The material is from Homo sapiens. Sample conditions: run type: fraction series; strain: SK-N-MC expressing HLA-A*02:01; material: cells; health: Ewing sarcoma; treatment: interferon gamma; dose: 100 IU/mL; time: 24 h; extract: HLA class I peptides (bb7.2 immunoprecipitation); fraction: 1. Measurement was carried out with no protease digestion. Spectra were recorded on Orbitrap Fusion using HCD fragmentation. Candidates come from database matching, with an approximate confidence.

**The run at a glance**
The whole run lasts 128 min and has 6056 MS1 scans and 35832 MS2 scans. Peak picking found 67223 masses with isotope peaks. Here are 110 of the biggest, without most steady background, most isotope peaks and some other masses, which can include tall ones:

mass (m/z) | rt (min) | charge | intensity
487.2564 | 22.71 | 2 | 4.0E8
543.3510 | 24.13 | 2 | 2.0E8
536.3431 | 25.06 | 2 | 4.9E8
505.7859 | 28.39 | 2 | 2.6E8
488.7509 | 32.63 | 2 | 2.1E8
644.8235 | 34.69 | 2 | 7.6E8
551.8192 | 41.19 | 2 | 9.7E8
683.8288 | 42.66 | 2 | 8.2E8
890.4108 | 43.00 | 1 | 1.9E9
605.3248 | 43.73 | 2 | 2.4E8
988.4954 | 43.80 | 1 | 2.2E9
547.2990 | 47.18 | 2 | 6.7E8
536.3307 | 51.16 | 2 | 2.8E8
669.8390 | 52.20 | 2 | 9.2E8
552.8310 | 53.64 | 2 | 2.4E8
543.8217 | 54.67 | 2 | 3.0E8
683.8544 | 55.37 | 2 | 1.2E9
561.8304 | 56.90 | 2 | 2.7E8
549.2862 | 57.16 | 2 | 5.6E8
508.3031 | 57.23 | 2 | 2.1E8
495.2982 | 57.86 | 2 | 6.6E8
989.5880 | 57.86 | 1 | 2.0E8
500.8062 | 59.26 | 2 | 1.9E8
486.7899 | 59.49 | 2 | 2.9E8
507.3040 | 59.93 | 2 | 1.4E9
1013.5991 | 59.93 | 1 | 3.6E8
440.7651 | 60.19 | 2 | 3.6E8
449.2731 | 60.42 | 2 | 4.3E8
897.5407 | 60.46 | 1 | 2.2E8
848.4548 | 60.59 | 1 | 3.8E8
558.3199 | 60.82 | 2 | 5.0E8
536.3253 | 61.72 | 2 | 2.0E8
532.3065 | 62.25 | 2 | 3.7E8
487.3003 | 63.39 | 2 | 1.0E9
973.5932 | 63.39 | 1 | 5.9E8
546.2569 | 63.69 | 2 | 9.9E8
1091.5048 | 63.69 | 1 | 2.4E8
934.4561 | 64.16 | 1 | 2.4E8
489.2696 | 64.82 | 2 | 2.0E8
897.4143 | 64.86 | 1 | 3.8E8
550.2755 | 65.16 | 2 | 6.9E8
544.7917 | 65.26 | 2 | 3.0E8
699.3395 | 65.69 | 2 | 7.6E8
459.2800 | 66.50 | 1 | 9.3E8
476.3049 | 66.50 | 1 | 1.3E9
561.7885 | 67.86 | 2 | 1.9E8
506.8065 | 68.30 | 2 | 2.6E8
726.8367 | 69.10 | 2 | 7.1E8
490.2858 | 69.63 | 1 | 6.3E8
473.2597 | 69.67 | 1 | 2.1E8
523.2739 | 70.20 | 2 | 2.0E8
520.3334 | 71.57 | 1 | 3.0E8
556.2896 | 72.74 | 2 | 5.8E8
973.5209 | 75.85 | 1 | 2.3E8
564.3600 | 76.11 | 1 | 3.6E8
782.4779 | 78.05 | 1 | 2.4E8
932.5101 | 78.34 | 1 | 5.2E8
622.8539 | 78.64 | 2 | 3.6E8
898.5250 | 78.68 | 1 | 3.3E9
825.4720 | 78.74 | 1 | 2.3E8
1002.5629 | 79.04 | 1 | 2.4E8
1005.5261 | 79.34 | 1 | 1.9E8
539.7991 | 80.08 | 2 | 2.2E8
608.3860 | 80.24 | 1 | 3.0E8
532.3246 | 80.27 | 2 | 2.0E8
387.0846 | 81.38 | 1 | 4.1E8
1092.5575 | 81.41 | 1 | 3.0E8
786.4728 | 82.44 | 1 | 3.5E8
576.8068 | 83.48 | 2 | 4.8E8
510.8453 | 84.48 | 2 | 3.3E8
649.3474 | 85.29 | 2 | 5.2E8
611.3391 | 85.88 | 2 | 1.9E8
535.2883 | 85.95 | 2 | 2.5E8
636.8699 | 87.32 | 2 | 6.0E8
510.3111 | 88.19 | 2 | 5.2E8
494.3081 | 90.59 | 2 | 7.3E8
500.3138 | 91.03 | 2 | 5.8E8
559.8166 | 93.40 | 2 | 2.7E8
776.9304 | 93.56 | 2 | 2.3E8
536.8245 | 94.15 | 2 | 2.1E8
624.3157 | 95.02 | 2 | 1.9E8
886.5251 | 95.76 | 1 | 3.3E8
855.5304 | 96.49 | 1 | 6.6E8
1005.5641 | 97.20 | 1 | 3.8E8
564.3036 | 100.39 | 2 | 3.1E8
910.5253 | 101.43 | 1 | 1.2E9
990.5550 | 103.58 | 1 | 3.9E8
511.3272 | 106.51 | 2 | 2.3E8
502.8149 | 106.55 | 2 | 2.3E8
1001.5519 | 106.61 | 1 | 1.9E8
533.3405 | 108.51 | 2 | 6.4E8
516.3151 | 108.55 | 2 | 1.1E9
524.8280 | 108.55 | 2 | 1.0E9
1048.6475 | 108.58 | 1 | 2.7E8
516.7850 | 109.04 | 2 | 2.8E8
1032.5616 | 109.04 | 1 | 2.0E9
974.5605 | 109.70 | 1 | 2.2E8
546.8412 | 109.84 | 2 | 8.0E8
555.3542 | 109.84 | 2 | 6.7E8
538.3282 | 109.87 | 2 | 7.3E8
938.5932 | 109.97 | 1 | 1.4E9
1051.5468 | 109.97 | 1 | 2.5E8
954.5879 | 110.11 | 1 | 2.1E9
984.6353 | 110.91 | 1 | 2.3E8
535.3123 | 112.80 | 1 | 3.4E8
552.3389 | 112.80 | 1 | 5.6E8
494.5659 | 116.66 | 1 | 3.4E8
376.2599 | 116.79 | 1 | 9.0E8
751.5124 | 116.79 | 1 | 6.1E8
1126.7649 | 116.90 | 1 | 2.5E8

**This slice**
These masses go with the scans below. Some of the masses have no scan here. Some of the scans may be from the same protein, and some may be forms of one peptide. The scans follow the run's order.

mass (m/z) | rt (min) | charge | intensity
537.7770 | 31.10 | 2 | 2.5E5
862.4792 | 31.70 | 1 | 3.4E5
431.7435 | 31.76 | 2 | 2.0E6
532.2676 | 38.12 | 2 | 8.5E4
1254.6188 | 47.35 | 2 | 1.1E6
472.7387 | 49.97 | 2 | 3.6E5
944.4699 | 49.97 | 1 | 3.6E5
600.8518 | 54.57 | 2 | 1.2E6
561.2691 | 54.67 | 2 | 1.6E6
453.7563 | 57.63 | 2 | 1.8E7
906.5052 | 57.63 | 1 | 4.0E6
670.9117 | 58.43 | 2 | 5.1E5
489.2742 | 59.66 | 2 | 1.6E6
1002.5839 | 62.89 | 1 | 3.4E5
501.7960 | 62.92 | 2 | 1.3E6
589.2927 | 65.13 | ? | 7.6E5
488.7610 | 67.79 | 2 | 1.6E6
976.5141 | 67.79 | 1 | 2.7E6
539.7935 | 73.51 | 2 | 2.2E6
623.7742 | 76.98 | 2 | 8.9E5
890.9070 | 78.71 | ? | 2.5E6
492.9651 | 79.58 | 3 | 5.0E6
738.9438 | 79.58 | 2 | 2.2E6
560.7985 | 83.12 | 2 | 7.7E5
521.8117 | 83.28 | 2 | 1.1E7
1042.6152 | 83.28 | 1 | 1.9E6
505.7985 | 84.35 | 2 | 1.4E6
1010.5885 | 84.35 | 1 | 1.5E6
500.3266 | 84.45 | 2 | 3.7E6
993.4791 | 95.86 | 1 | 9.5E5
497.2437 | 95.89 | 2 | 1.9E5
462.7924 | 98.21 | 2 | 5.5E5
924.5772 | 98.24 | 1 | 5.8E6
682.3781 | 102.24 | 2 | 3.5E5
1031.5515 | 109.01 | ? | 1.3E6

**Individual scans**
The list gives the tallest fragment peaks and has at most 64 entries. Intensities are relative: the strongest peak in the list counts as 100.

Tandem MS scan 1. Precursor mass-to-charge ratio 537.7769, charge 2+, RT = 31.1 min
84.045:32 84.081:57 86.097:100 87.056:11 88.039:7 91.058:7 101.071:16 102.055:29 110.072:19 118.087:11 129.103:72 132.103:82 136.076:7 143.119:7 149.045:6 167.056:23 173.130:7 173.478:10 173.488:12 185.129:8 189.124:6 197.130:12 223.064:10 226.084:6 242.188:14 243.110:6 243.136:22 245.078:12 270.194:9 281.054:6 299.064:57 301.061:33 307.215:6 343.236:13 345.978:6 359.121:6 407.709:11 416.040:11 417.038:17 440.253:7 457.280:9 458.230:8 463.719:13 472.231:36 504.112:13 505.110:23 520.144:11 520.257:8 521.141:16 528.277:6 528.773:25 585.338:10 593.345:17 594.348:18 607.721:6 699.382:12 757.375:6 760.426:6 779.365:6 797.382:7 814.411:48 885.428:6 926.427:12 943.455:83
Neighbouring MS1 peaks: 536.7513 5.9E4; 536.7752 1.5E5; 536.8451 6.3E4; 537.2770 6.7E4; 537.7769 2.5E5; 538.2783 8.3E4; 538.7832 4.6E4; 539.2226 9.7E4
Best hit: KLTNQNDEL
Assignment confidence: high, 99%
Protein: TATA element modulatory factor (TMF1, P82094)
Peaks accounted for: {"imm E-H2O": 84.045, "imm K-NH3": 84.081, "imm L/I": 86.097, "imm N": 87.056, "imm D": 88.039, "imm Q": 101.071, "imm E": 102.055, "y1": 132.103, "b2": 242.188, "int NQ": 243.110, "y2-H2O": 243.136, "int DE": 245.078, "b3": 343.236, "int NDE": 359.121, "b7^2+": 407.709, "b4-NH3": 440.253, "b4": 457.280, "b8-NH3^2+": 463.719, "b8^2+": 472.231, "p-H2O^2+": 528.773, "b5": 585.338, "b6": 699.382, "b7-NH3": 797.382, "b7": 814.411, "b8-NH3": 926.427, "b8": 943.455}

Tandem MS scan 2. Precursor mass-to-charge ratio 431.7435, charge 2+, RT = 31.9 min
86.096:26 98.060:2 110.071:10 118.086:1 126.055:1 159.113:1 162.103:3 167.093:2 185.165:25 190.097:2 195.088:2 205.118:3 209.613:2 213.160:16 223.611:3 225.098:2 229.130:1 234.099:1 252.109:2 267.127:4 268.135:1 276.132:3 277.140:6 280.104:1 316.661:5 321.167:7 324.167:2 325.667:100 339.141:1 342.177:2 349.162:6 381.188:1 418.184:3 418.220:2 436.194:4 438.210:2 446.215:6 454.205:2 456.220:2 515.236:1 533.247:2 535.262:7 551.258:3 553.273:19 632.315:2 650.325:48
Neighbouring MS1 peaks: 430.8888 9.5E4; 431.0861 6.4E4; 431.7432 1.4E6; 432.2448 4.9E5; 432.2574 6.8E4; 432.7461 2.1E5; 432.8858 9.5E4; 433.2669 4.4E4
Best hit: IVPPGGHSV
Assignment confidence: high, 99%
Protein: Genetic suppressor element 1 (GSE1, Q14687)
Peaks accounted for: {"imm L/I": 86.096, "imm H": 110.071, "y1": 118.086, "int GH-CO": 167.093, "a2": 185.165, "int GH": 195.088, "y2": 205.118, "b2": 213.160, "int HS": 225.098, "int GGH": 252.109, "y6-H2O^2+": 268.135, "y6^2+": 277.140, "y7-H2O^2+": 316.661, "y3-H2O": 324.167, "y7^2+": 325.667, "int GGHS": 339.141, "y3": 342.177, "int PGGH": 349.162, "y4-H2O": 381.188, "int PGGHS": 436.194, "y5-H2O": 438.210, "int PPGGH": 446.215, "y5": 456.220, "int PPGGHS": 533.247, "y6-H2O": 535.262, "y6": 553.273, "y7-H2O": 632.315, "y7": 650.325}

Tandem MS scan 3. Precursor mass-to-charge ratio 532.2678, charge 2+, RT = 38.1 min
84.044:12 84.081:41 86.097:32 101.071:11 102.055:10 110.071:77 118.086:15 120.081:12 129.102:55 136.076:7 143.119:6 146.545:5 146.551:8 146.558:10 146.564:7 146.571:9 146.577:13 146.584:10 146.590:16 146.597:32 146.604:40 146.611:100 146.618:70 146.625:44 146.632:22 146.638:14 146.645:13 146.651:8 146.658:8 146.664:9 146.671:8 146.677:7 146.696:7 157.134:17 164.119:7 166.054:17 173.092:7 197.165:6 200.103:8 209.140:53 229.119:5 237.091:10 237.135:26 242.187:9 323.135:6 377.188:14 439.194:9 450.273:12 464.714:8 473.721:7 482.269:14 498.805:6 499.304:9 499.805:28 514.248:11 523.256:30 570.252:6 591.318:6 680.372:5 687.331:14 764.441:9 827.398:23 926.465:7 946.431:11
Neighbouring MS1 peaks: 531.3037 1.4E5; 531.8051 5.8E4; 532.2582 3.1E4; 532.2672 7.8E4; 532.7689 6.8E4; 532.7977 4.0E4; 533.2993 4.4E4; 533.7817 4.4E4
Best hit: HVSDLKFAM(ox)
Assignment confidence: high, 99%
Protein: Dihydroxyacetone phosphate acyltransferase (GNPAT, O15228)
Peaks accounted for: {"imm K-NH3": 84.081, "imm L/I": 86.097, "y1-CH4SO": 102.055, "imm H": 110.071, "imm F": 120.081, "y1": 166.054, "y2-CH4SO": 173.092, "a2": 209.140, "y2": 237.091, "b2": 237.135, "b4": 439.194, "p-H2O^2+": 523.256, "b6": 680.372, "y7": 827.398, "y8": 926.465}

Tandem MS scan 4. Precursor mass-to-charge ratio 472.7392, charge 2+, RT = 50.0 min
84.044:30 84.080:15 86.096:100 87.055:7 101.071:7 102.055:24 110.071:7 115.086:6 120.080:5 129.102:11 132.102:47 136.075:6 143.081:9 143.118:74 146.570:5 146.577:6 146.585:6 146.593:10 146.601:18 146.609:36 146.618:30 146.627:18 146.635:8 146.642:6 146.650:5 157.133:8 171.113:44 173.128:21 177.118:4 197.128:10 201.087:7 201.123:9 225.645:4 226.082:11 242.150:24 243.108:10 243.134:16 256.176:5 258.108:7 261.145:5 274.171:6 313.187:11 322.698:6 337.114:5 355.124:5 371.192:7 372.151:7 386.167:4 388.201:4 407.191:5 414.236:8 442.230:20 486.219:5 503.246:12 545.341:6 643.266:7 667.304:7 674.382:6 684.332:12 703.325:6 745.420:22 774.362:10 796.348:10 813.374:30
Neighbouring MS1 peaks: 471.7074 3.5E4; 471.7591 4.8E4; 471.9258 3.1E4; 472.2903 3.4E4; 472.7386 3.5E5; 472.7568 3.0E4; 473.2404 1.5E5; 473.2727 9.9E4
Best hit: GLAAENQEL
Assignment confidence: high, 99%
Protein: CREB/ATF bZIP transcription factor (CREBZF, Q9NS37)
Peaks accounted for: {"imm E-H2O": 84.044, "imm L/I": 86.096, "imm N": 87.055, "imm Q": 101.071, "imm E": 102.055, "int AA-CO": 115.086, "y1": 132.102, "int AA": 143.081, "a2": 143.118, "b2": 171.113, "int AE": 201.087, "b3": 242.150, "int NQ": 243.108, "y2-H2O": 243.134, "int QE": 258.108, "y2": 261.145, "b4": 313.187, "y3-H2O": 371.192, "int ENQ": 372.151, "int AAEN": 386.167, "a5": 414.236, "b5": 442.230, "y4-NH3": 486.219, "y4": 503.246, "b7-NH3": 667.304, "b7": 684.332, "y6": 703.325, "y7": 774.362, "b8-NH3": 796.348, "b8": 813.374}

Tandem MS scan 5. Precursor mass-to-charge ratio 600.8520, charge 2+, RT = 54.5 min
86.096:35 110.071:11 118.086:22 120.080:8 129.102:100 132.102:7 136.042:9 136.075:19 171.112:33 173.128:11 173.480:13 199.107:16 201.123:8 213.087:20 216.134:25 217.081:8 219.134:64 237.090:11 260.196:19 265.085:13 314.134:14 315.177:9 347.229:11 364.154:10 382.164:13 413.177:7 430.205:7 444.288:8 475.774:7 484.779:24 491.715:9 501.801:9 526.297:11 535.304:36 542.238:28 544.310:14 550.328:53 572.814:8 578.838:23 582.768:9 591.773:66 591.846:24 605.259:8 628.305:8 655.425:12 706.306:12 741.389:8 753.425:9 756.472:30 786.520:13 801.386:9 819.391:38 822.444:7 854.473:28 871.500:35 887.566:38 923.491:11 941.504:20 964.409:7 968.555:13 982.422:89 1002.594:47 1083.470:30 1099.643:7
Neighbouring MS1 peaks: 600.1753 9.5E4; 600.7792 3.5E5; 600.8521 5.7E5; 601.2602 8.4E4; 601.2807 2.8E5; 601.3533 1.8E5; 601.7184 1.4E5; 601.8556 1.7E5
Best hit: TPDTGRILSKL
Assignment confidence: high, 99%
Protein: Putative PIP5K1A and PSMD4-like protein (PIPSL, A2A3N6) (or a close relative)
Peaks accounted for: {"imm L/I": 86.096, "y1": 132.102, "a2": 171.112, "b2": 199.107, "y2": 260.196, "b3": 314.134, "int TGR": 315.177, "y3": 347.229, "int DTGR": 430.205, "y8^2+": 444.288, "y9^2+": 501.801, "b10-H2O^2+": 526.297, "b10^2+": 535.304, "y10^2+": 550.328, "p-H2O^2+": 591.846, "b6": 628.305, "b7": 741.389, "y7": 786.520, "b8": 854.473, "y8": 887.566, "b9-H2O": 923.491, "b9": 941.504, "y9": 1002.594, "y10": 1099.643}

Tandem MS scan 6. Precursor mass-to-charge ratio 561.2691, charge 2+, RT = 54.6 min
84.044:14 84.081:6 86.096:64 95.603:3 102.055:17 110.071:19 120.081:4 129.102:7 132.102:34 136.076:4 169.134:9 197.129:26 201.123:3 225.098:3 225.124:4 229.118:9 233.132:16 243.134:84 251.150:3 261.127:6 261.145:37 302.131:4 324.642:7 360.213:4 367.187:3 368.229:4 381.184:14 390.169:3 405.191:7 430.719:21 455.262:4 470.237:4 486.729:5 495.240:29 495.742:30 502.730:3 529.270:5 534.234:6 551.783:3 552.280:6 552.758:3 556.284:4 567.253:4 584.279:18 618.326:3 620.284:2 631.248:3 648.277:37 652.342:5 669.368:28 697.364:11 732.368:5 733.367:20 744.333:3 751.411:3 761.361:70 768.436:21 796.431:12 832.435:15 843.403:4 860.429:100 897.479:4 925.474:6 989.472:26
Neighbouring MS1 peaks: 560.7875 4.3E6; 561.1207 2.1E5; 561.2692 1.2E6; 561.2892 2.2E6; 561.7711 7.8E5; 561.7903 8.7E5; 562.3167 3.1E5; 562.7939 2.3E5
Best hit: M(ox)LENYSHLV
Assignment confidence: fairly high, 90%
Protein: KRAB domain-containing protein 4 (KRBOX4, Q5JUW0) (or a close relative)
Peaks accounted for: {"imm E-H2O": 84.044, "imm L/I": 86.096, "imm E": 102.055, "imm H": 110.071, "imm Y": 136.076, "b2-CH4SO": 197.129, "a2": 233.132, "b2": 261.127, "y3": 368.229, "b3": 390.169, "y4": 455.262, "b8^2+": 502.730, "p-CH4SO^2+": 529.270, "p-NH3^2+": 552.758, "y5": 618.326, "y6": 732.368, "y7-H2O": 843.403}

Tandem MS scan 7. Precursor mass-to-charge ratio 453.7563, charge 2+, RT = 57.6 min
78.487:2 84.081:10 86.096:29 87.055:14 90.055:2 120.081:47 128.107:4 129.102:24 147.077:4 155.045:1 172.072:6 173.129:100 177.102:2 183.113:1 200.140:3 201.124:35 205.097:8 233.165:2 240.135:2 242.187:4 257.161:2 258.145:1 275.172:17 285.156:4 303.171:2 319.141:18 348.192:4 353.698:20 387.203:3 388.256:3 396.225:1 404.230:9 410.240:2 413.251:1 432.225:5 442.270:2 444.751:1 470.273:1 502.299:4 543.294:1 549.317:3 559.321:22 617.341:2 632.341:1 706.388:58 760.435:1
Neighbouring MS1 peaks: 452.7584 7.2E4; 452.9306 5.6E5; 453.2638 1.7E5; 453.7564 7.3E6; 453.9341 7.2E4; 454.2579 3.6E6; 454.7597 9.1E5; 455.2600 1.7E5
Best hit: SLFGNIKGA
Assignment confidence: high, 99%
Protein: Mannosyl-oligosaccharide 1,2-alpha-mannosidase IA (MAN1A1, P33908)
Peaks accounted for: {"imm K-NH3": 84.081, "imm L/I": 86.096, "imm N": 87.055, "y1": 90.055, "imm F": 120.081, "y2": 147.077, "int GN": 172.072, "a2": 173.129, "int FG-CO": 177.102, "b2-H2O": 183.113, "b2": 201.124, "int FG": 205.097, "int IK": 242.187, "y3-H2O": 257.161, "y3-NH3": 258.145, "y3": 275.172, "int GNI": 285.156, "int FGN": 319.141, "b3": 348.192, "y7^2+": 353.698, "b4-H2O": 387.203, "y4": 388.256, "y8^2+": 410.240, "int GNIK": 413.251, "int LFGN": 432.225, "p-H2O^2+": 444.751, "y5": 502.299, "y6": 559.321, "b6": 632.341, "y7": 706.388, "b7": 760.435}

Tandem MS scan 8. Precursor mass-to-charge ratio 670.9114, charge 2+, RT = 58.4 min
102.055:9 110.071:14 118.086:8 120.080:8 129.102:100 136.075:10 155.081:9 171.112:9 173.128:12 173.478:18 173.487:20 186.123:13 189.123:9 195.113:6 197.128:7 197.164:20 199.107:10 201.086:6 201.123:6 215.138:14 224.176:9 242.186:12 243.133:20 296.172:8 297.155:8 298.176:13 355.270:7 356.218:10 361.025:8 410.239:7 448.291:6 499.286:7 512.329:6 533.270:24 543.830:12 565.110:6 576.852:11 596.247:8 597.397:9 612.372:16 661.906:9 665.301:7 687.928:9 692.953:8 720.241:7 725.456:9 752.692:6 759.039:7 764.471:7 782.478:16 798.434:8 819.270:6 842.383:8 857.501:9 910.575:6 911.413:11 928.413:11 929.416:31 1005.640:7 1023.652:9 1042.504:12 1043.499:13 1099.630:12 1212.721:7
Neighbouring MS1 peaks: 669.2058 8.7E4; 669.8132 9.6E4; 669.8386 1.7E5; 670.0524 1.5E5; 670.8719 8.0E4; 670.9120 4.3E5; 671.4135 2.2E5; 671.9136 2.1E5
Best hit: KLLEIQGKIEAV
Assignment confidence: high, 99%
Protein: General transcription factor 3C polypeptide 4 (GTF3C4, Q9UKN8)
Peaks accounted for: {"imm E": 102.055, "y1": 118.086, "y2-H2O": 171.112, "y2": 189.123, "b2-H2O": 224.176, "b2": 242.186, "b3": 355.270, "int LLE": 356.218, "b9^2+": 512.329, "b10^2+": 576.852, "b5": 597.397, "b11^2+": 612.372, "p-H2O^2+": 661.906, "b6": 725.456, "b7-H2O": 764.471, "b7": 782.478, "y8": 857.501, "b8": 910.575, "b9-H2O": 1005.640, "b9": 1023.652, "y10": 1099.630, "y11": 1212.721}

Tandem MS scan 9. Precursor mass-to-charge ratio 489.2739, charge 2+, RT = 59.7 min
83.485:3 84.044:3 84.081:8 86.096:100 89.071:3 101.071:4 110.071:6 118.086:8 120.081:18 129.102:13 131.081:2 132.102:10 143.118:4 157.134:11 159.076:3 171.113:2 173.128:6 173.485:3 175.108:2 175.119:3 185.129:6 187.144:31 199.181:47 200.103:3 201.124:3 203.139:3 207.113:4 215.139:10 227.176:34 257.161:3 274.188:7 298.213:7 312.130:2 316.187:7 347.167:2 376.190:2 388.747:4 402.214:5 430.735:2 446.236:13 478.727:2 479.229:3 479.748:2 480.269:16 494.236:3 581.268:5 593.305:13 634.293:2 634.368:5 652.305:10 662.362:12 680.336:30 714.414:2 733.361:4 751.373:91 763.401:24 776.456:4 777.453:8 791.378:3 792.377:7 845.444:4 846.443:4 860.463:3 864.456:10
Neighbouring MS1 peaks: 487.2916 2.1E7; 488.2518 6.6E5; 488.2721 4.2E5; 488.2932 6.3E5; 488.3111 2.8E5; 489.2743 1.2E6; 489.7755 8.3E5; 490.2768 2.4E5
Best hit: LLASFGDRV
Assignment confidence: high, 99%
Protein: JmjC domain-containing protein 8 (JMJD8, Q96S16)
Peaks accounted for: {"imm L/I": 86.096, "y1": 118.086, "imm F": 120.081, "int AS-CO": 131.081, "int LA-CO": 157.134, "int AS": 159.076, "int LA": 185.129, "a2": 199.181, "b2": 227.176, "y2-NH3": 257.161, "y2": 274.188, "b3": 298.213, "y7^2+": 376.190, "b8^2+": 430.735, "y4": 446.236, "p-H2O^2+": 480.269, "y5": 593.305, "y6": 680.336, "y7-H2O": 733.361, "y7": 751.373, "y8-H2O": 846.443, "b8": 860.463, "y8": 864.456}

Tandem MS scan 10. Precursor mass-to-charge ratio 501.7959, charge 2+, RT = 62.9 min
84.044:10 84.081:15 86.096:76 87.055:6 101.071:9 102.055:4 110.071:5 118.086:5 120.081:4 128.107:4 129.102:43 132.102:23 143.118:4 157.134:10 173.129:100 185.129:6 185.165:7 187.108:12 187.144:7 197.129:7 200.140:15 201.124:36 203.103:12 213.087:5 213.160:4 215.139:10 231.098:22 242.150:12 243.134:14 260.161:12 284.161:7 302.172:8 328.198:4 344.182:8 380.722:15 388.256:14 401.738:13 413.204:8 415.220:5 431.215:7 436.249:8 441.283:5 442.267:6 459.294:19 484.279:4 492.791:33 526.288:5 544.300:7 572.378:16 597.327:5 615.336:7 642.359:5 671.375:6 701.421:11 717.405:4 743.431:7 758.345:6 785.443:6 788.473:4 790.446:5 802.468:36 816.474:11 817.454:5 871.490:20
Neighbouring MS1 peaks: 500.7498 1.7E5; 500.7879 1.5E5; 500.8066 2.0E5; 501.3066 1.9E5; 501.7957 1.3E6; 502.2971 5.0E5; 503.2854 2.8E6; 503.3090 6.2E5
Best hit: SLTEIAKQL
Assignment confidence: high, 99%
Protein: Putative tripartite motif-containing protein 61 (TRIM61, Q5EBN2)
Peaks accounted for: {"imm E-H2O": 84.044, "imm K-NH3": 84.081, "imm L/I": 86.096, "imm Q": 101.071, "imm E": 102.055, "y1": 132.102, "int IA-CO": 157.134, "a2": 173.129, "int IA": 185.129, "int LT-CO": 187.144, "int LT-H2O": 197.129, "int AK": 200.140, "b2": 201.124, "int TE-CO": 203.103, "int TE-H2O": 213.087, "int LT": 215.139, "int TE": 231.098, "y2-H2O": 242.150, "y2-NH3": 243.134, "y2": 260.161, "b3-H2O": 284.161, "b3": 302.172, "int AKQ": 328.198, "int LTE": 344.182, "y3": 388.256, "y7^2+": 401.738, "b4-H2O": 413.204, "int TEIA": 415.220, "b4": 431.215, "b8^2+": 436.249, "y4-H2O": 441.283, "y4-NH3": 442.267, "y4": 459.294, "p-H2O^2+": 492.791, "b5-H2O": 526.288, "b5": 544.300, "y5": 572.378, "b6-H2O": 597.327, "b6": 615.336, "y6": 701.421, "b7": 743.431, "y7-NH3": 785.443, "y7": 802.468, "b8": 871.490}

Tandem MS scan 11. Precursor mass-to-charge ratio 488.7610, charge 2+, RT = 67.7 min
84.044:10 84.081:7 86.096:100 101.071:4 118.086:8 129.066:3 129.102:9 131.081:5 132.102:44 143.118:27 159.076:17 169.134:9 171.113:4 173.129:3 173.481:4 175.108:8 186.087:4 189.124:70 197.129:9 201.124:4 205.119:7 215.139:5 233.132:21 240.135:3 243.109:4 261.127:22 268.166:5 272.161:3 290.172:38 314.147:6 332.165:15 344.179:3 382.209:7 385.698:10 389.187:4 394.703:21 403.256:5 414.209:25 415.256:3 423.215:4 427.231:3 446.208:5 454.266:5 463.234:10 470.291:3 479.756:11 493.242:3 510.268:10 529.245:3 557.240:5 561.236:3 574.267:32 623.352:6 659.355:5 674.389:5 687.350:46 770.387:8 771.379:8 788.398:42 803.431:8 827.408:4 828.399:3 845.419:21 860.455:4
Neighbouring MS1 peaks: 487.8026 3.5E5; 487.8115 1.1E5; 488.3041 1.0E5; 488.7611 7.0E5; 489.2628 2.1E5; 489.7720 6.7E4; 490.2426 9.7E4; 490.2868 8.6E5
Best hit: M(ox)LAGGQITGL
Assignment confidence: high, 99%
Protein: POU domain, class 2, transcription factor 1 (POU2F1, P14859)
Peaks accounted for: {"imm Q-NH3": 84.044, "imm L/I": 86.096, "imm Q": 101.071, "int AG": 129.066, "int TG-CO": 131.081, "y1": 132.102, "int TG": 159.076, "y2-H2O": 171.113, "int GQ": 186.087, "y2": 189.124, "b2-CH4SO": 197.129, "int IT": 215.139, "a2": 233.132, "int GGQ": 243.109, "b2": 261.127, "b3-CH4SO": 268.166, "y3-H2O": 272.161, "y3": 290.172, "int AGGQ": 314.147, "b3": 332.165, "b5-CH4SO": 382.209, "b4": 389.187, "y4": 403.256, "b5": 446.208, "p-H2O^2+": 479.756, "b6-CH4SO": 510.268, "b6-NH3": 557.240, "b6": 574.267, "b7-CH4SO": 623.352, "a7": 659.355, "b7": 687.350, "b8-H2O": 770.387, "b8-NH3": 771.379, "b8": 788.398, "b9-H2O": 827.408, "b9-NH3": 828.399, "b9": 845.419}

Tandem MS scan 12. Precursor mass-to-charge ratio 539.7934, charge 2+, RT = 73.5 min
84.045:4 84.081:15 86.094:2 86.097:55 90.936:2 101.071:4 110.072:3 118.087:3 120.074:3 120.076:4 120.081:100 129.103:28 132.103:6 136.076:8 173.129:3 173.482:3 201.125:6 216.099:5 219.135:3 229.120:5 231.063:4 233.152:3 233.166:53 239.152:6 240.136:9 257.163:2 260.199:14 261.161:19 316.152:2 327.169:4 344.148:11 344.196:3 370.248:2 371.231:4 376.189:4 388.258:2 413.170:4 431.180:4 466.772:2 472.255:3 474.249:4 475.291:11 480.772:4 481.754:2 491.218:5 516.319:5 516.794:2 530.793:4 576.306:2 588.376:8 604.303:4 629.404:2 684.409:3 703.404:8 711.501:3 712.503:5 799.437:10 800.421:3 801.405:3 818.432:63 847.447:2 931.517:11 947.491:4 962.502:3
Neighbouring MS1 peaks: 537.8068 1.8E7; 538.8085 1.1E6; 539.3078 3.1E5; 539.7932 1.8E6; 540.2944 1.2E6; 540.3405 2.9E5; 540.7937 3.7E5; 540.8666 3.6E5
Best hit: FLDDLSQKL
Assignment confidence: high, 99%
Protein: Neurolysin, mitochondrial (NLN, Q9BYT8)
Peaks accounted for: {"imm Q-NH3": 84.045, "imm K-NH3": 84.081, "imm L/I": 86.097, "imm Q": 101.071, "imm F": 120.081, "y1": 132.103, "int LS-CO": 173.129, "int LS": 201.125, "int SQ": 216.099, "int LD": 229.120, "int DD": 231.063, "a2": 233.166, "int QK": 257.163, "y2": 260.199, "b2": 261.161, "int DLS": 316.152, "int LDD": 344.148, "int SQK": 344.196, "y3-H2O": 370.248, "y3-NH3": 371.231, "b3": 376.189, "y3": 388.258, "int DDLS": 431.180, "b8^2+": 474.249, "y4": 475.291, "b4": 491.218, "p-H2O^2+": 530.793, "a5": 576.306, "y5": 588.376, "b5": 604.303, "y6": 703.404, "y7-H2O": 800.421, "y7-NH3": 801.405, "y7": 818.432, "y8": 931.517, "b8": 947.491}

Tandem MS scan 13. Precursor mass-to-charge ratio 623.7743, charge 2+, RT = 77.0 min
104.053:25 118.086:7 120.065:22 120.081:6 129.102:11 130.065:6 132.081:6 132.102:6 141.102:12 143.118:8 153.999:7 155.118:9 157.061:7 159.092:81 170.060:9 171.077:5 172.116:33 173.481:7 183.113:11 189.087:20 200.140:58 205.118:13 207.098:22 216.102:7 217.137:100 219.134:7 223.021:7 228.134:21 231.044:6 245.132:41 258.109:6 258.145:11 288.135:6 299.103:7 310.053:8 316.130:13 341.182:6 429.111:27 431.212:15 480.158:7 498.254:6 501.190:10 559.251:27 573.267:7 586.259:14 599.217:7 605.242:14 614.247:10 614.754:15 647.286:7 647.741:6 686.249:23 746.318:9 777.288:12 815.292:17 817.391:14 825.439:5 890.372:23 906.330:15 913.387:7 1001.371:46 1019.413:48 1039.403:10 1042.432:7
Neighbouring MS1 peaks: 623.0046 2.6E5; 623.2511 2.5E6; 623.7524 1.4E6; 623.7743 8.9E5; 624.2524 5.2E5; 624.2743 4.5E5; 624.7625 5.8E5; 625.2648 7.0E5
Best hit: no peptide assigned

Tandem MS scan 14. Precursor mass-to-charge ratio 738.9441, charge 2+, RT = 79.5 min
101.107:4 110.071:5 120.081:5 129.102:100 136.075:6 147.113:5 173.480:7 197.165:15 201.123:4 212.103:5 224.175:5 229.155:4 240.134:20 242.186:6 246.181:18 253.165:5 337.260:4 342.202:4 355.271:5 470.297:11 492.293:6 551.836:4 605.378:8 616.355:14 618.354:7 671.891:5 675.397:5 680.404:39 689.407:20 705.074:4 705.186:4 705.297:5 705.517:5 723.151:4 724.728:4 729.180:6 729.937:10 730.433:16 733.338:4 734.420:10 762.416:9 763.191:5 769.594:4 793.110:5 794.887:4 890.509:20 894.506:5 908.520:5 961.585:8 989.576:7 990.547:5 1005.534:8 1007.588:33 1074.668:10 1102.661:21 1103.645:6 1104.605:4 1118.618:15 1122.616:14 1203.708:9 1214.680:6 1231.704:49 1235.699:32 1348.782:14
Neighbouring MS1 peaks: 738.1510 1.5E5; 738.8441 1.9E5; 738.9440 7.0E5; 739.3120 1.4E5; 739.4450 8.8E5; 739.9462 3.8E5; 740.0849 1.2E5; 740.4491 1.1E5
Best hit: KLLDIRSYLEKV
Assignment confidence: high, 99%
Protein: 26S proteasome non-ATPase regulatory subunit 7 (PSMD7, P51665)
Peaks accounted for: {"a1": 101.107, "imm Y": 136.075, "b2-H2O": 224.175, "y2-NH3": 229.155, "b2": 242.186, "y2": 246.181, "b3-H2O": 337.260, "int LLD": 342.202, "b3": 355.271, "b4": 470.297, "b9^2+": 551.836, "b10^2+": 616.355, "y10^2+": 618.354, "b11-NH3^2+": 671.891, "b11^2+": 680.404, "p-H2O^2+": 729.937, "p-NH3^2+": 730.433, "y7": 894.506, "a8": 961.585, "b8": 989.576, "y8": 1007.588, "a9": 1074.668, "b9": 1102.661, "y9-H2O": 1104.605, "y9": 1122.616, "a10": 1203.708, "b10-NH3": 1214.680, "b10": 1231.704, "y10": 1235.699, "y11": 1348.782}

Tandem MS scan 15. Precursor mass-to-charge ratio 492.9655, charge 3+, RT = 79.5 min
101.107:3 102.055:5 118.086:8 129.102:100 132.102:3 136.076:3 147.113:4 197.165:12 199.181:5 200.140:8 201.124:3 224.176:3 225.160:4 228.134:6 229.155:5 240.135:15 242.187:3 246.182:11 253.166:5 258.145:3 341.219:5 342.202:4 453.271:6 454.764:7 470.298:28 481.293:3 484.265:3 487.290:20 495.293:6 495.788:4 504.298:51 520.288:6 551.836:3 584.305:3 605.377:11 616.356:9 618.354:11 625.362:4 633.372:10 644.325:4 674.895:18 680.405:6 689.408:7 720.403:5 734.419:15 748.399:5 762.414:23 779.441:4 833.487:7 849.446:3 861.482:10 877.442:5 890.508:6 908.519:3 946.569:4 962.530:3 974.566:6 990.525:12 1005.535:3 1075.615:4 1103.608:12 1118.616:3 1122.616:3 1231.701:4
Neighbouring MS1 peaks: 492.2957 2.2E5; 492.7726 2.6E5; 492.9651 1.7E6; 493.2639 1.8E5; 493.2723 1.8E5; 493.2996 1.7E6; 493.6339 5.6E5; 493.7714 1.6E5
Same neutral mass as scan 14, at another charge and at about the same time. Shared peaks include that scan's b4, b9^2+, b10, b10^2+, b11^2+, y2, y9 and y10^2+.
Best hit: KLLDIRSYLEKV
Assignment confidence: high, 99%
Protein: 26S proteasome non-ATPase regulatory subunit 7 (PSMD7, P51665)
Peaks accounted for: {"a1": 101.107, "imm E": 102.055, "y1": 118.086, "imm Y": 136.076, "b2-H2O": 224.176, "b2-NH3": 225.160, "y2-NH3": 229.155, "b2": 242.187, "y2": 246.182, "int LLD": 342.202, "b4-NH3": 453.271, "b4": 470.298, "p-NH3^3+": 487.290, "b8^2+": 495.293, "y8-NH3^2+": 495.788, "y8^2+": 504.298, "int IRSY": 520.288, "b9^2+": 551.836, "b10^2+": 616.356, "y10^2+": 618.354, "y11^2+": 674.895, "b11^2+": 680.405, "y9": 1122.616, "b10": 1231.701}

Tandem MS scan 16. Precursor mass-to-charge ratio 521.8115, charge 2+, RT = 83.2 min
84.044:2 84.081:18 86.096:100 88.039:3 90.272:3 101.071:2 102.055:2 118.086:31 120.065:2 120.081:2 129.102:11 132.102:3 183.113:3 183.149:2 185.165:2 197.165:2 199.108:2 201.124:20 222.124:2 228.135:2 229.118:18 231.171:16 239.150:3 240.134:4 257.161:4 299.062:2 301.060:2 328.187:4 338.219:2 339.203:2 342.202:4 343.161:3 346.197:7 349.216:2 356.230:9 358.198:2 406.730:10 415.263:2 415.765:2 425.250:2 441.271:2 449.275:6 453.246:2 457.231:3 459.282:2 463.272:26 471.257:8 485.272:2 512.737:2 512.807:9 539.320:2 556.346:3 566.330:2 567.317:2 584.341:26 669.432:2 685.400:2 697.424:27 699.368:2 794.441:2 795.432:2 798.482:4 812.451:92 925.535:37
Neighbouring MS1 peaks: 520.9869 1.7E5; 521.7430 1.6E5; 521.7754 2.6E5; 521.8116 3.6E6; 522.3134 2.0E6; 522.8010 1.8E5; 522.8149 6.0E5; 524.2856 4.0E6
Best hit: KQVDLIDLV
Assignment confidence: high, 99%
Protein: General transcription factor 3C polypeptide 4 (GTF3C4, Q9UKN8)
Peaks accounted for: {"imm Q-NH3": 84.044, "imm K-NH3": 84.081, "imm L/I": 86.096, "imm D": 88.039, "imm Q": 101.071, "y1": 118.086, "int DL-CO": 201.124, "int QV": 228.135, "int DL": 229.118, "y2": 231.171, "b2-H2O": 239.150, "b2-NH3": 240.134, "b2": 257.161, "y3-H2O": 328.187, "b3-H2O": 338.219, "b3-NH3": 339.203, "int DLI": 342.202, "int QVD": 343.161, "y3": 346.197, "b6^2+": 349.216, "b3": 356.230, "b7^2+": 406.730, "y4-H2O": 441.271, "b4-H2O": 453.246, "int DLID": 457.231, "y4": 459.282, "b8^2+": 463.272, "b4": 471.257, "p-H2O^2+": 512.807, "a5": 556.346, "b5-H2O": 566.330, "b5-NH3": 567.317, "b5": 584.341, "a6": 669.432, "b6": 697.424, "b7-H2O": 794.441, "b7-NH3": 795.432, "b7": 812.451, "b8": 925.535}

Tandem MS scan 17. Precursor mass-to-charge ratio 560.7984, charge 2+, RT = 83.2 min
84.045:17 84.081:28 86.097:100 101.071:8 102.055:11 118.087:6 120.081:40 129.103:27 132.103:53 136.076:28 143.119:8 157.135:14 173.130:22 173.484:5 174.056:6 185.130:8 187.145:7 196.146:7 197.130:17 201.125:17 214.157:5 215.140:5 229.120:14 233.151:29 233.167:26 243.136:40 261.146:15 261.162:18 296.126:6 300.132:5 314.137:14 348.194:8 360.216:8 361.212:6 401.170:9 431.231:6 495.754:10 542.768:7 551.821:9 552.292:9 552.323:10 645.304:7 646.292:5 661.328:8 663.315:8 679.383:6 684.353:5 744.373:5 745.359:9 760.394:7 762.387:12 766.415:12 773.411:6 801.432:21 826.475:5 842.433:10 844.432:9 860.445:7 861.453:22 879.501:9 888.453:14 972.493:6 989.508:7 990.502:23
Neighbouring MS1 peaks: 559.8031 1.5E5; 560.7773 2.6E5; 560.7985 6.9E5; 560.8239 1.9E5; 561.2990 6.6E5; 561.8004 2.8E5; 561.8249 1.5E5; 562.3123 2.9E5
Best hit: FLSPTDVQTI
Assignment confidence: fairly high, 95%
Protein: TATA element modulatory factor (TMF1, P82094)
Peaks accounted for: {"imm Q-NH3": 84.045, "imm L/I": 86.097, "imm Q": 101.071, "imm F": 120.081, "y1": 132.103, "y2-H2O": 215.140, "y2": 233.151, "a2": 233.167, "b2": 261.162, "int PTD-H2O": 296.126, "int PTD": 314.137, "b3": 348.194, "y3": 361.212, "int SPTD": 401.170, "p-NH3^2+": 552.292, "b6": 661.328, "b7": 760.394, "y7": 773.411, "y8-H2O": 842.433, "y8": 860.445, "b8": 888.453, "b9": 989.508}
Apparently also in the isolation window: SLYGGNAVVEL, 2+, precursor 561.30. Ions: b2 201.125, y2 261.146, y3 360.216, b7 663.315, b8 762.387, b9 861.453, b10 990.502

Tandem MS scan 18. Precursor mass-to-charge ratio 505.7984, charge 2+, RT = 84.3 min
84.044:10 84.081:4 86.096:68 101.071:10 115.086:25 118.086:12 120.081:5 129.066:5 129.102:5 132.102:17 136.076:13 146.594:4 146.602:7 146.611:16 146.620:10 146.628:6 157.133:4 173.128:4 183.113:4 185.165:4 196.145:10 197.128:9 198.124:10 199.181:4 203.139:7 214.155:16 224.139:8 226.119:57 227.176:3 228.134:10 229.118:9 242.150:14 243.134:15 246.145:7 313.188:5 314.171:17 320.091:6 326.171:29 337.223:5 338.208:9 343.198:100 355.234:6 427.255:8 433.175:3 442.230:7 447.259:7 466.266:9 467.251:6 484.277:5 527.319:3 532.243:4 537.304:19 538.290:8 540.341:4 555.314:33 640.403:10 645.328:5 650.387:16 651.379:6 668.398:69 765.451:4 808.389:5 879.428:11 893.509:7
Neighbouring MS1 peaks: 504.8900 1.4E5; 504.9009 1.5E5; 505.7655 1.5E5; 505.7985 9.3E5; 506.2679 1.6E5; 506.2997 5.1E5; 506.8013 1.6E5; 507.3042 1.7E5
Best hit: QILEAIPQV
Assignment confidence: high, 99%
Protein: GMP reductase 2 (GMPR2, Q9P2T1)
Peaks accounted for: {"imm E-H2O": 84.044, "imm L/I": 86.096, "a1": 101.071, "y1": 118.086, "int PQ-CO": 198.124, "int IL-CO": 199.181, "a2": 214.155, "b2-H2O": 224.139, "int PQ": 226.119, "int IL": 227.176, "y2-H2O": 228.134, "y2-NH3": 229.118, "b2": 242.150, "int LE": 243.134, "y2": 246.145, "int LEA": 314.171, "y3-NH3": 326.171, "b3-H2O": 337.223, "b3-NH3": 338.208, "y3": 343.198, "b3": 355.234, "int ILEA": 427.255, "b4-H2O": 466.266, "b4-NH3": 467.251, "b4": 484.277, "y5": 527.319, "b5-H2O": 537.304, "b5-NH3": 538.290, "b5": 555.314, "a6": 640.403, "b6-H2O": 650.387, "b6": 668.398, "b7": 765.451, "b8": 893.509}

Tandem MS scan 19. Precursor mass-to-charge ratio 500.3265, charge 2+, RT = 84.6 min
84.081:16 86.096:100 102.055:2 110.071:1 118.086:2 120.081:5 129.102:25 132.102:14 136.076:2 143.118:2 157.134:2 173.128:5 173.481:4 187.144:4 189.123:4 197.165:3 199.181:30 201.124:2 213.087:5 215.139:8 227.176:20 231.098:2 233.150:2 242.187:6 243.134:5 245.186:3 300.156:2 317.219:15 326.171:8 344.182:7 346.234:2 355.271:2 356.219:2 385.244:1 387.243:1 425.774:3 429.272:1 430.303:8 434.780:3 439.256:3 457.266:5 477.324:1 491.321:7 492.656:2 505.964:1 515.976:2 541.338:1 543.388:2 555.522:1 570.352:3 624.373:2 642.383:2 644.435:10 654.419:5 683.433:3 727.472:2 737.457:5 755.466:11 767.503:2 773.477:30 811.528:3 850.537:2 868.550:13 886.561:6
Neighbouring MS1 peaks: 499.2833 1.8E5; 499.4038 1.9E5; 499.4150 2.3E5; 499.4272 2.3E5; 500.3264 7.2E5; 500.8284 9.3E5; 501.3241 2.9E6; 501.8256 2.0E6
Best hit: ILETLIKGL
Assignment confidence: high, 99%
Protein: Glutamine--fructose-6-phosphate aminotransferase [isomerizing] 1 (GFPT1, Q06210)
Peaks accounted for: {"imm K-NH3": 84.081, "imm L/I": 86.096, "imm E": 102.055, "y1": 132.102, "int TL-CO": 187.144, "y2": 189.123, "a2": 199.181, "int ET-H2O": 213.087, "int TL": 215.139, "b2": 227.176, "int ET": 231.098, "int IK": 242.187, "int LE": 243.134, "y3": 317.219, "int LET-H2O": 326.171, "int LET": 344.182, "int LIK": 355.271, "b3": 356.219, "y7^2+": 387.243, "b8-H2O^2+": 425.774, "a4": 429.272, "y4": 430.303, "b8^2+": 434.780, "b4-H2O": 439.256, "b4": 457.266, "p-H2O^2+": 491.321, "y5": 543.388, "b5": 570.352, "y6": 644.435, "b6": 683.433, "y7-H2O": 755.466, "y7": 773.477, "b7": 811.528, "b8-H2O": 850.537, "b8": 868.550, "y8": 886.561}

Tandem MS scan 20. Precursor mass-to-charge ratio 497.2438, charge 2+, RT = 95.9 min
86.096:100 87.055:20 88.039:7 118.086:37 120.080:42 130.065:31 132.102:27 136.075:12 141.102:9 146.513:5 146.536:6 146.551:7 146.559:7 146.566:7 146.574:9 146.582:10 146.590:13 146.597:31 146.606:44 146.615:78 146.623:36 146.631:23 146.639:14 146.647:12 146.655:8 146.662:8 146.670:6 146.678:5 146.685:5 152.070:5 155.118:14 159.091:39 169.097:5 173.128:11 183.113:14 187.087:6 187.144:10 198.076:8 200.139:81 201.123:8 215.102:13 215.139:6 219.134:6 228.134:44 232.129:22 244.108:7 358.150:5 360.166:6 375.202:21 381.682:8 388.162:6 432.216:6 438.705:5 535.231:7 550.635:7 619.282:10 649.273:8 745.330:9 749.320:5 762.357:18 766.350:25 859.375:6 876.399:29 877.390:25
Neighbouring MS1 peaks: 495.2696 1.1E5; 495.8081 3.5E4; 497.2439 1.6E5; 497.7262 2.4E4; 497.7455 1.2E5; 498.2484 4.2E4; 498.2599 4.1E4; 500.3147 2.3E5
Best hit: NLFGSGWNV
Assignment confidence: high, 99%
Protein: V-type proton ATPase 116 kDa subunit a 2 (ATP6V0A2, Q9Y487)
Peaks accounted for: {"imm L/I": 86.096, "a1": 87.055, "y1": 118.086, "imm F": 120.080, "imm W": 159.091, "a2": 200.139, "y2-NH3": 215.102, "b2": 228.134, "y2": 232.129, "int GW": 244.108, "int GWN": 358.150, "b3": 375.202, "int GSGW": 388.162, "y6": 619.282, "b7-NH3": 745.330, "y7-NH3": 749.320, "b7": 762.357, "y7": 766.350, "b8-NH3": 859.375, "b8": 876.399}

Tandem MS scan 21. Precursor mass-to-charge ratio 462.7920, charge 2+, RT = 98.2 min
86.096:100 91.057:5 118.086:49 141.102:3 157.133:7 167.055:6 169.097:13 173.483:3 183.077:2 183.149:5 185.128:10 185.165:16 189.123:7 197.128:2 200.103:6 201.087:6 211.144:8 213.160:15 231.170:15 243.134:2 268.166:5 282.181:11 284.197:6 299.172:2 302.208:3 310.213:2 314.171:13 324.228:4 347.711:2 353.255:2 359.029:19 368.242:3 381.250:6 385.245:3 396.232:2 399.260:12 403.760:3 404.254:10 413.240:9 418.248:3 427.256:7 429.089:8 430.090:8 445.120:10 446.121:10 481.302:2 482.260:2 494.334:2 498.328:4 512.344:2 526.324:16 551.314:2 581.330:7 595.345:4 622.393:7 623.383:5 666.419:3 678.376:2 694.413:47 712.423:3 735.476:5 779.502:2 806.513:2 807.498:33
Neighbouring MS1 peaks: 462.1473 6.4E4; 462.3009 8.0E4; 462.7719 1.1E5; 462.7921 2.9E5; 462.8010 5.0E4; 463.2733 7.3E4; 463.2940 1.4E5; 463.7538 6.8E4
Best hit: VLAELPALV
Assignment confidence: high, 99%
Protein: Cullin-associated NEDD8-dissociated protein 2 (CAND2, O75155)
Peaks accounted for: {"imm L/I": 86.096, "y1": 118.086, "int PA-CO": 141.102, "int LA-CO": 157.133, "int PA": 169.097, "int AE-H2O": 183.077, "int LP-CO": 183.149, "int LA": 185.128, "a2": 185.165, "int AE": 201.087, "int LP": 211.144, "b2": 213.160, "y2": 231.170, "int EL": 243.134, "int LPA": 282.181, "b3": 284.197, "y3": 302.208, "int LAE": 314.171, "y4-H2O": 381.250, "a4": 385.245, "y4": 399.260, "b4": 413.240, "int LAEL": 427.256, "a5": 498.328, "y5": 512.344, "b5": 526.324, "b6": 623.383, "a7": 666.419, "b7": 694.413, "y7": 712.423, "a8": 779.502, "b8": 807.498}

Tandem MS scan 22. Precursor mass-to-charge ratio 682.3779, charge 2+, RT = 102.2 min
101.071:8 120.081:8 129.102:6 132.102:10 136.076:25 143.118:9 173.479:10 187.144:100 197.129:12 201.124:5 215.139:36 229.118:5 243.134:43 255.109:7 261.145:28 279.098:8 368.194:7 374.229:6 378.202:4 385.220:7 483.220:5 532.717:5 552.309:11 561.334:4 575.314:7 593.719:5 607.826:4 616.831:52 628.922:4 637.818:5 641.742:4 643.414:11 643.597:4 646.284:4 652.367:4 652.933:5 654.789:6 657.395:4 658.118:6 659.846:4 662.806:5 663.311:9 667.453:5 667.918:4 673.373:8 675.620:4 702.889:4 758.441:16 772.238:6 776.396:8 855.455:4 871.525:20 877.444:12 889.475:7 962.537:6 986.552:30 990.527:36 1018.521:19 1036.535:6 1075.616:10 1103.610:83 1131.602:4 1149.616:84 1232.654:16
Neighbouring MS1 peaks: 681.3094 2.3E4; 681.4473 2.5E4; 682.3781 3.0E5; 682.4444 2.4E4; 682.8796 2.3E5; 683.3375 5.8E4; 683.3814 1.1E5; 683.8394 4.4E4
Best hit: TLYDLDRIIEL
Assignment confidence: high, 99%
Protein: Cryptochrome-2 (CRY2, Q49AN0)
Peaks accounted for: {"y1": 132.102, "imm Y": 136.076, "a2": 187.144, "b2-H2O": 197.129, "int DL-CO": 201.124, "b2": 215.139, "int DL": 229.118, "y2-H2O": 243.134, "y2": 261.145, "int YD": 279.098, "y3": 374.229, "b3": 378.202, "int LDR": 385.220, "b9^2+": 552.309, "y9^2+": 575.314, "b10-H2O^2+": 607.826, "b10^2+": 616.831, "y5": 643.414, "p-H2O^2+": 673.373, "y6": 758.441, "y7": 871.525, "b7": 877.444, "a8": 962.537, "y8": 986.552, "b8": 990.527, "a9": 1075.616, "b9": 1103.610, "y9-H2O": 1131.602, "y9": 1149.616, "b10": 1232.654}

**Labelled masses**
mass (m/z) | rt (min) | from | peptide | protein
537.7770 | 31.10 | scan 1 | KLTNQNDEL | TMF1
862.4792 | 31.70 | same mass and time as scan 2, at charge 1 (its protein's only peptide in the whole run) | IVPPGGHSV | GSE1 (rests on one peptide)
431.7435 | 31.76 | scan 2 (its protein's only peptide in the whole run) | IVPPGGHSV | GSE1 (rests on one peptide)
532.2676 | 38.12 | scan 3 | HVSDLKFAM(ox) | GNPAT
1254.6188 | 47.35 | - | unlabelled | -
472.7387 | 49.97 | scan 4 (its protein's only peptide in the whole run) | GLAAENQEL | CREBZF (rests on one peptide)
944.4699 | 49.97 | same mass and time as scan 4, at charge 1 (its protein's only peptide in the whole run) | GLAAENQEL | CREBZF (rests on one peptide)
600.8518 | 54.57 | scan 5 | TPDTGRILSKL | PIPSL (or a close relative)
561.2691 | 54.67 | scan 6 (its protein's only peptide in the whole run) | M(ox)LENYSHLV | KRBOX4 (or a close relative) (rests on one peptide)
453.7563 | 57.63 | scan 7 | SLFGNIKGA | MAN1A1
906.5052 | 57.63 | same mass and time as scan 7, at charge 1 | SLFGNIKGA | MAN1A1
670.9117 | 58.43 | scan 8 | KLLEIQGKIEAV | GTF3C4
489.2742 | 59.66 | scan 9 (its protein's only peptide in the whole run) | LLASFGDRV | JMJD8 (rests on one peptide)
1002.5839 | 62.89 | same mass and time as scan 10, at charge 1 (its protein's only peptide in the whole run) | SLTEIAKQL | TRIM61 (rests on one peptide)
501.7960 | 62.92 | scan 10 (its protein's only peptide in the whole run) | SLTEIAKQL | TRIM61 (rests on one peptide)
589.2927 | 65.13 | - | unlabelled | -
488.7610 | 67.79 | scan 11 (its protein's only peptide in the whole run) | M(ox)LAGGQITGL | POU2F1 (rests on one peptide)
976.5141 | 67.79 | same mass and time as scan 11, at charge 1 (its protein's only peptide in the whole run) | M(ox)LAGGQITGL | POU2F1 (rests on one peptide)
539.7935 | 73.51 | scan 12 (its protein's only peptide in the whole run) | FLDDLSQKL | NLN (rests on one peptide)
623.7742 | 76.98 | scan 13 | unlabelled | -
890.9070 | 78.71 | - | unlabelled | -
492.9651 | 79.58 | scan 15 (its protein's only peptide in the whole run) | KLLDIRSYLEKV | PSMD7 (rests on one peptide)
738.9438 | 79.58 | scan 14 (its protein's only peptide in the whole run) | KLLDIRSYLEKV | PSMD7 (rests on one peptide)
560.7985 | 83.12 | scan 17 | FLSPTDVQTI | TMF1
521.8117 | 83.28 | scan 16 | KQVDLIDLV | GTF3C4
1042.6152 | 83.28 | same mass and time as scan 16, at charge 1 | KQVDLIDLV | GTF3C4
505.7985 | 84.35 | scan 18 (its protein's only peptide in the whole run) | QILEAIPQV | GMPR2 (rests on one peptide)
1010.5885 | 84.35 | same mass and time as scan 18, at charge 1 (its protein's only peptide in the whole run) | QILEAIPQV | GMPR2 (rests on one peptide)
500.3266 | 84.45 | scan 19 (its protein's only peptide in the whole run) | ILETLIKGL | GFPT1 (rests on one peptide)
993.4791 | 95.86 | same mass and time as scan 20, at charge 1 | NLFGSGWNV | ATP6V0A2
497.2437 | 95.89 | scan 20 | NLFGSGWNV | ATP6V0A2
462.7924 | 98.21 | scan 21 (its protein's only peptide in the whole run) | VLAELPALV | CAND2 (rests on one peptide)
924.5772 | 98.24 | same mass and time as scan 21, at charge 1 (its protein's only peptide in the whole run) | VLAELPALV | CAND2 (rests on one peptide)
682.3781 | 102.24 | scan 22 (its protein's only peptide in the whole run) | TLYDLDRIIEL | CRY2 (rests on one peptide)
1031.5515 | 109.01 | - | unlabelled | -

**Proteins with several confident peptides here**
- Scans 1 and 17: 2 peptides of TATA element modulatory factor (TMF1, P82094). These scans cover residues 100-109 and 1023-1031 of its 1093 residues.
- Scans 8 and 16: 2 peptides of General transcription factor 3C polypeptide 4 (GTF3C4, Q9UKN8). These scans cover residues 535-543 and 668-679 of its 822 residues.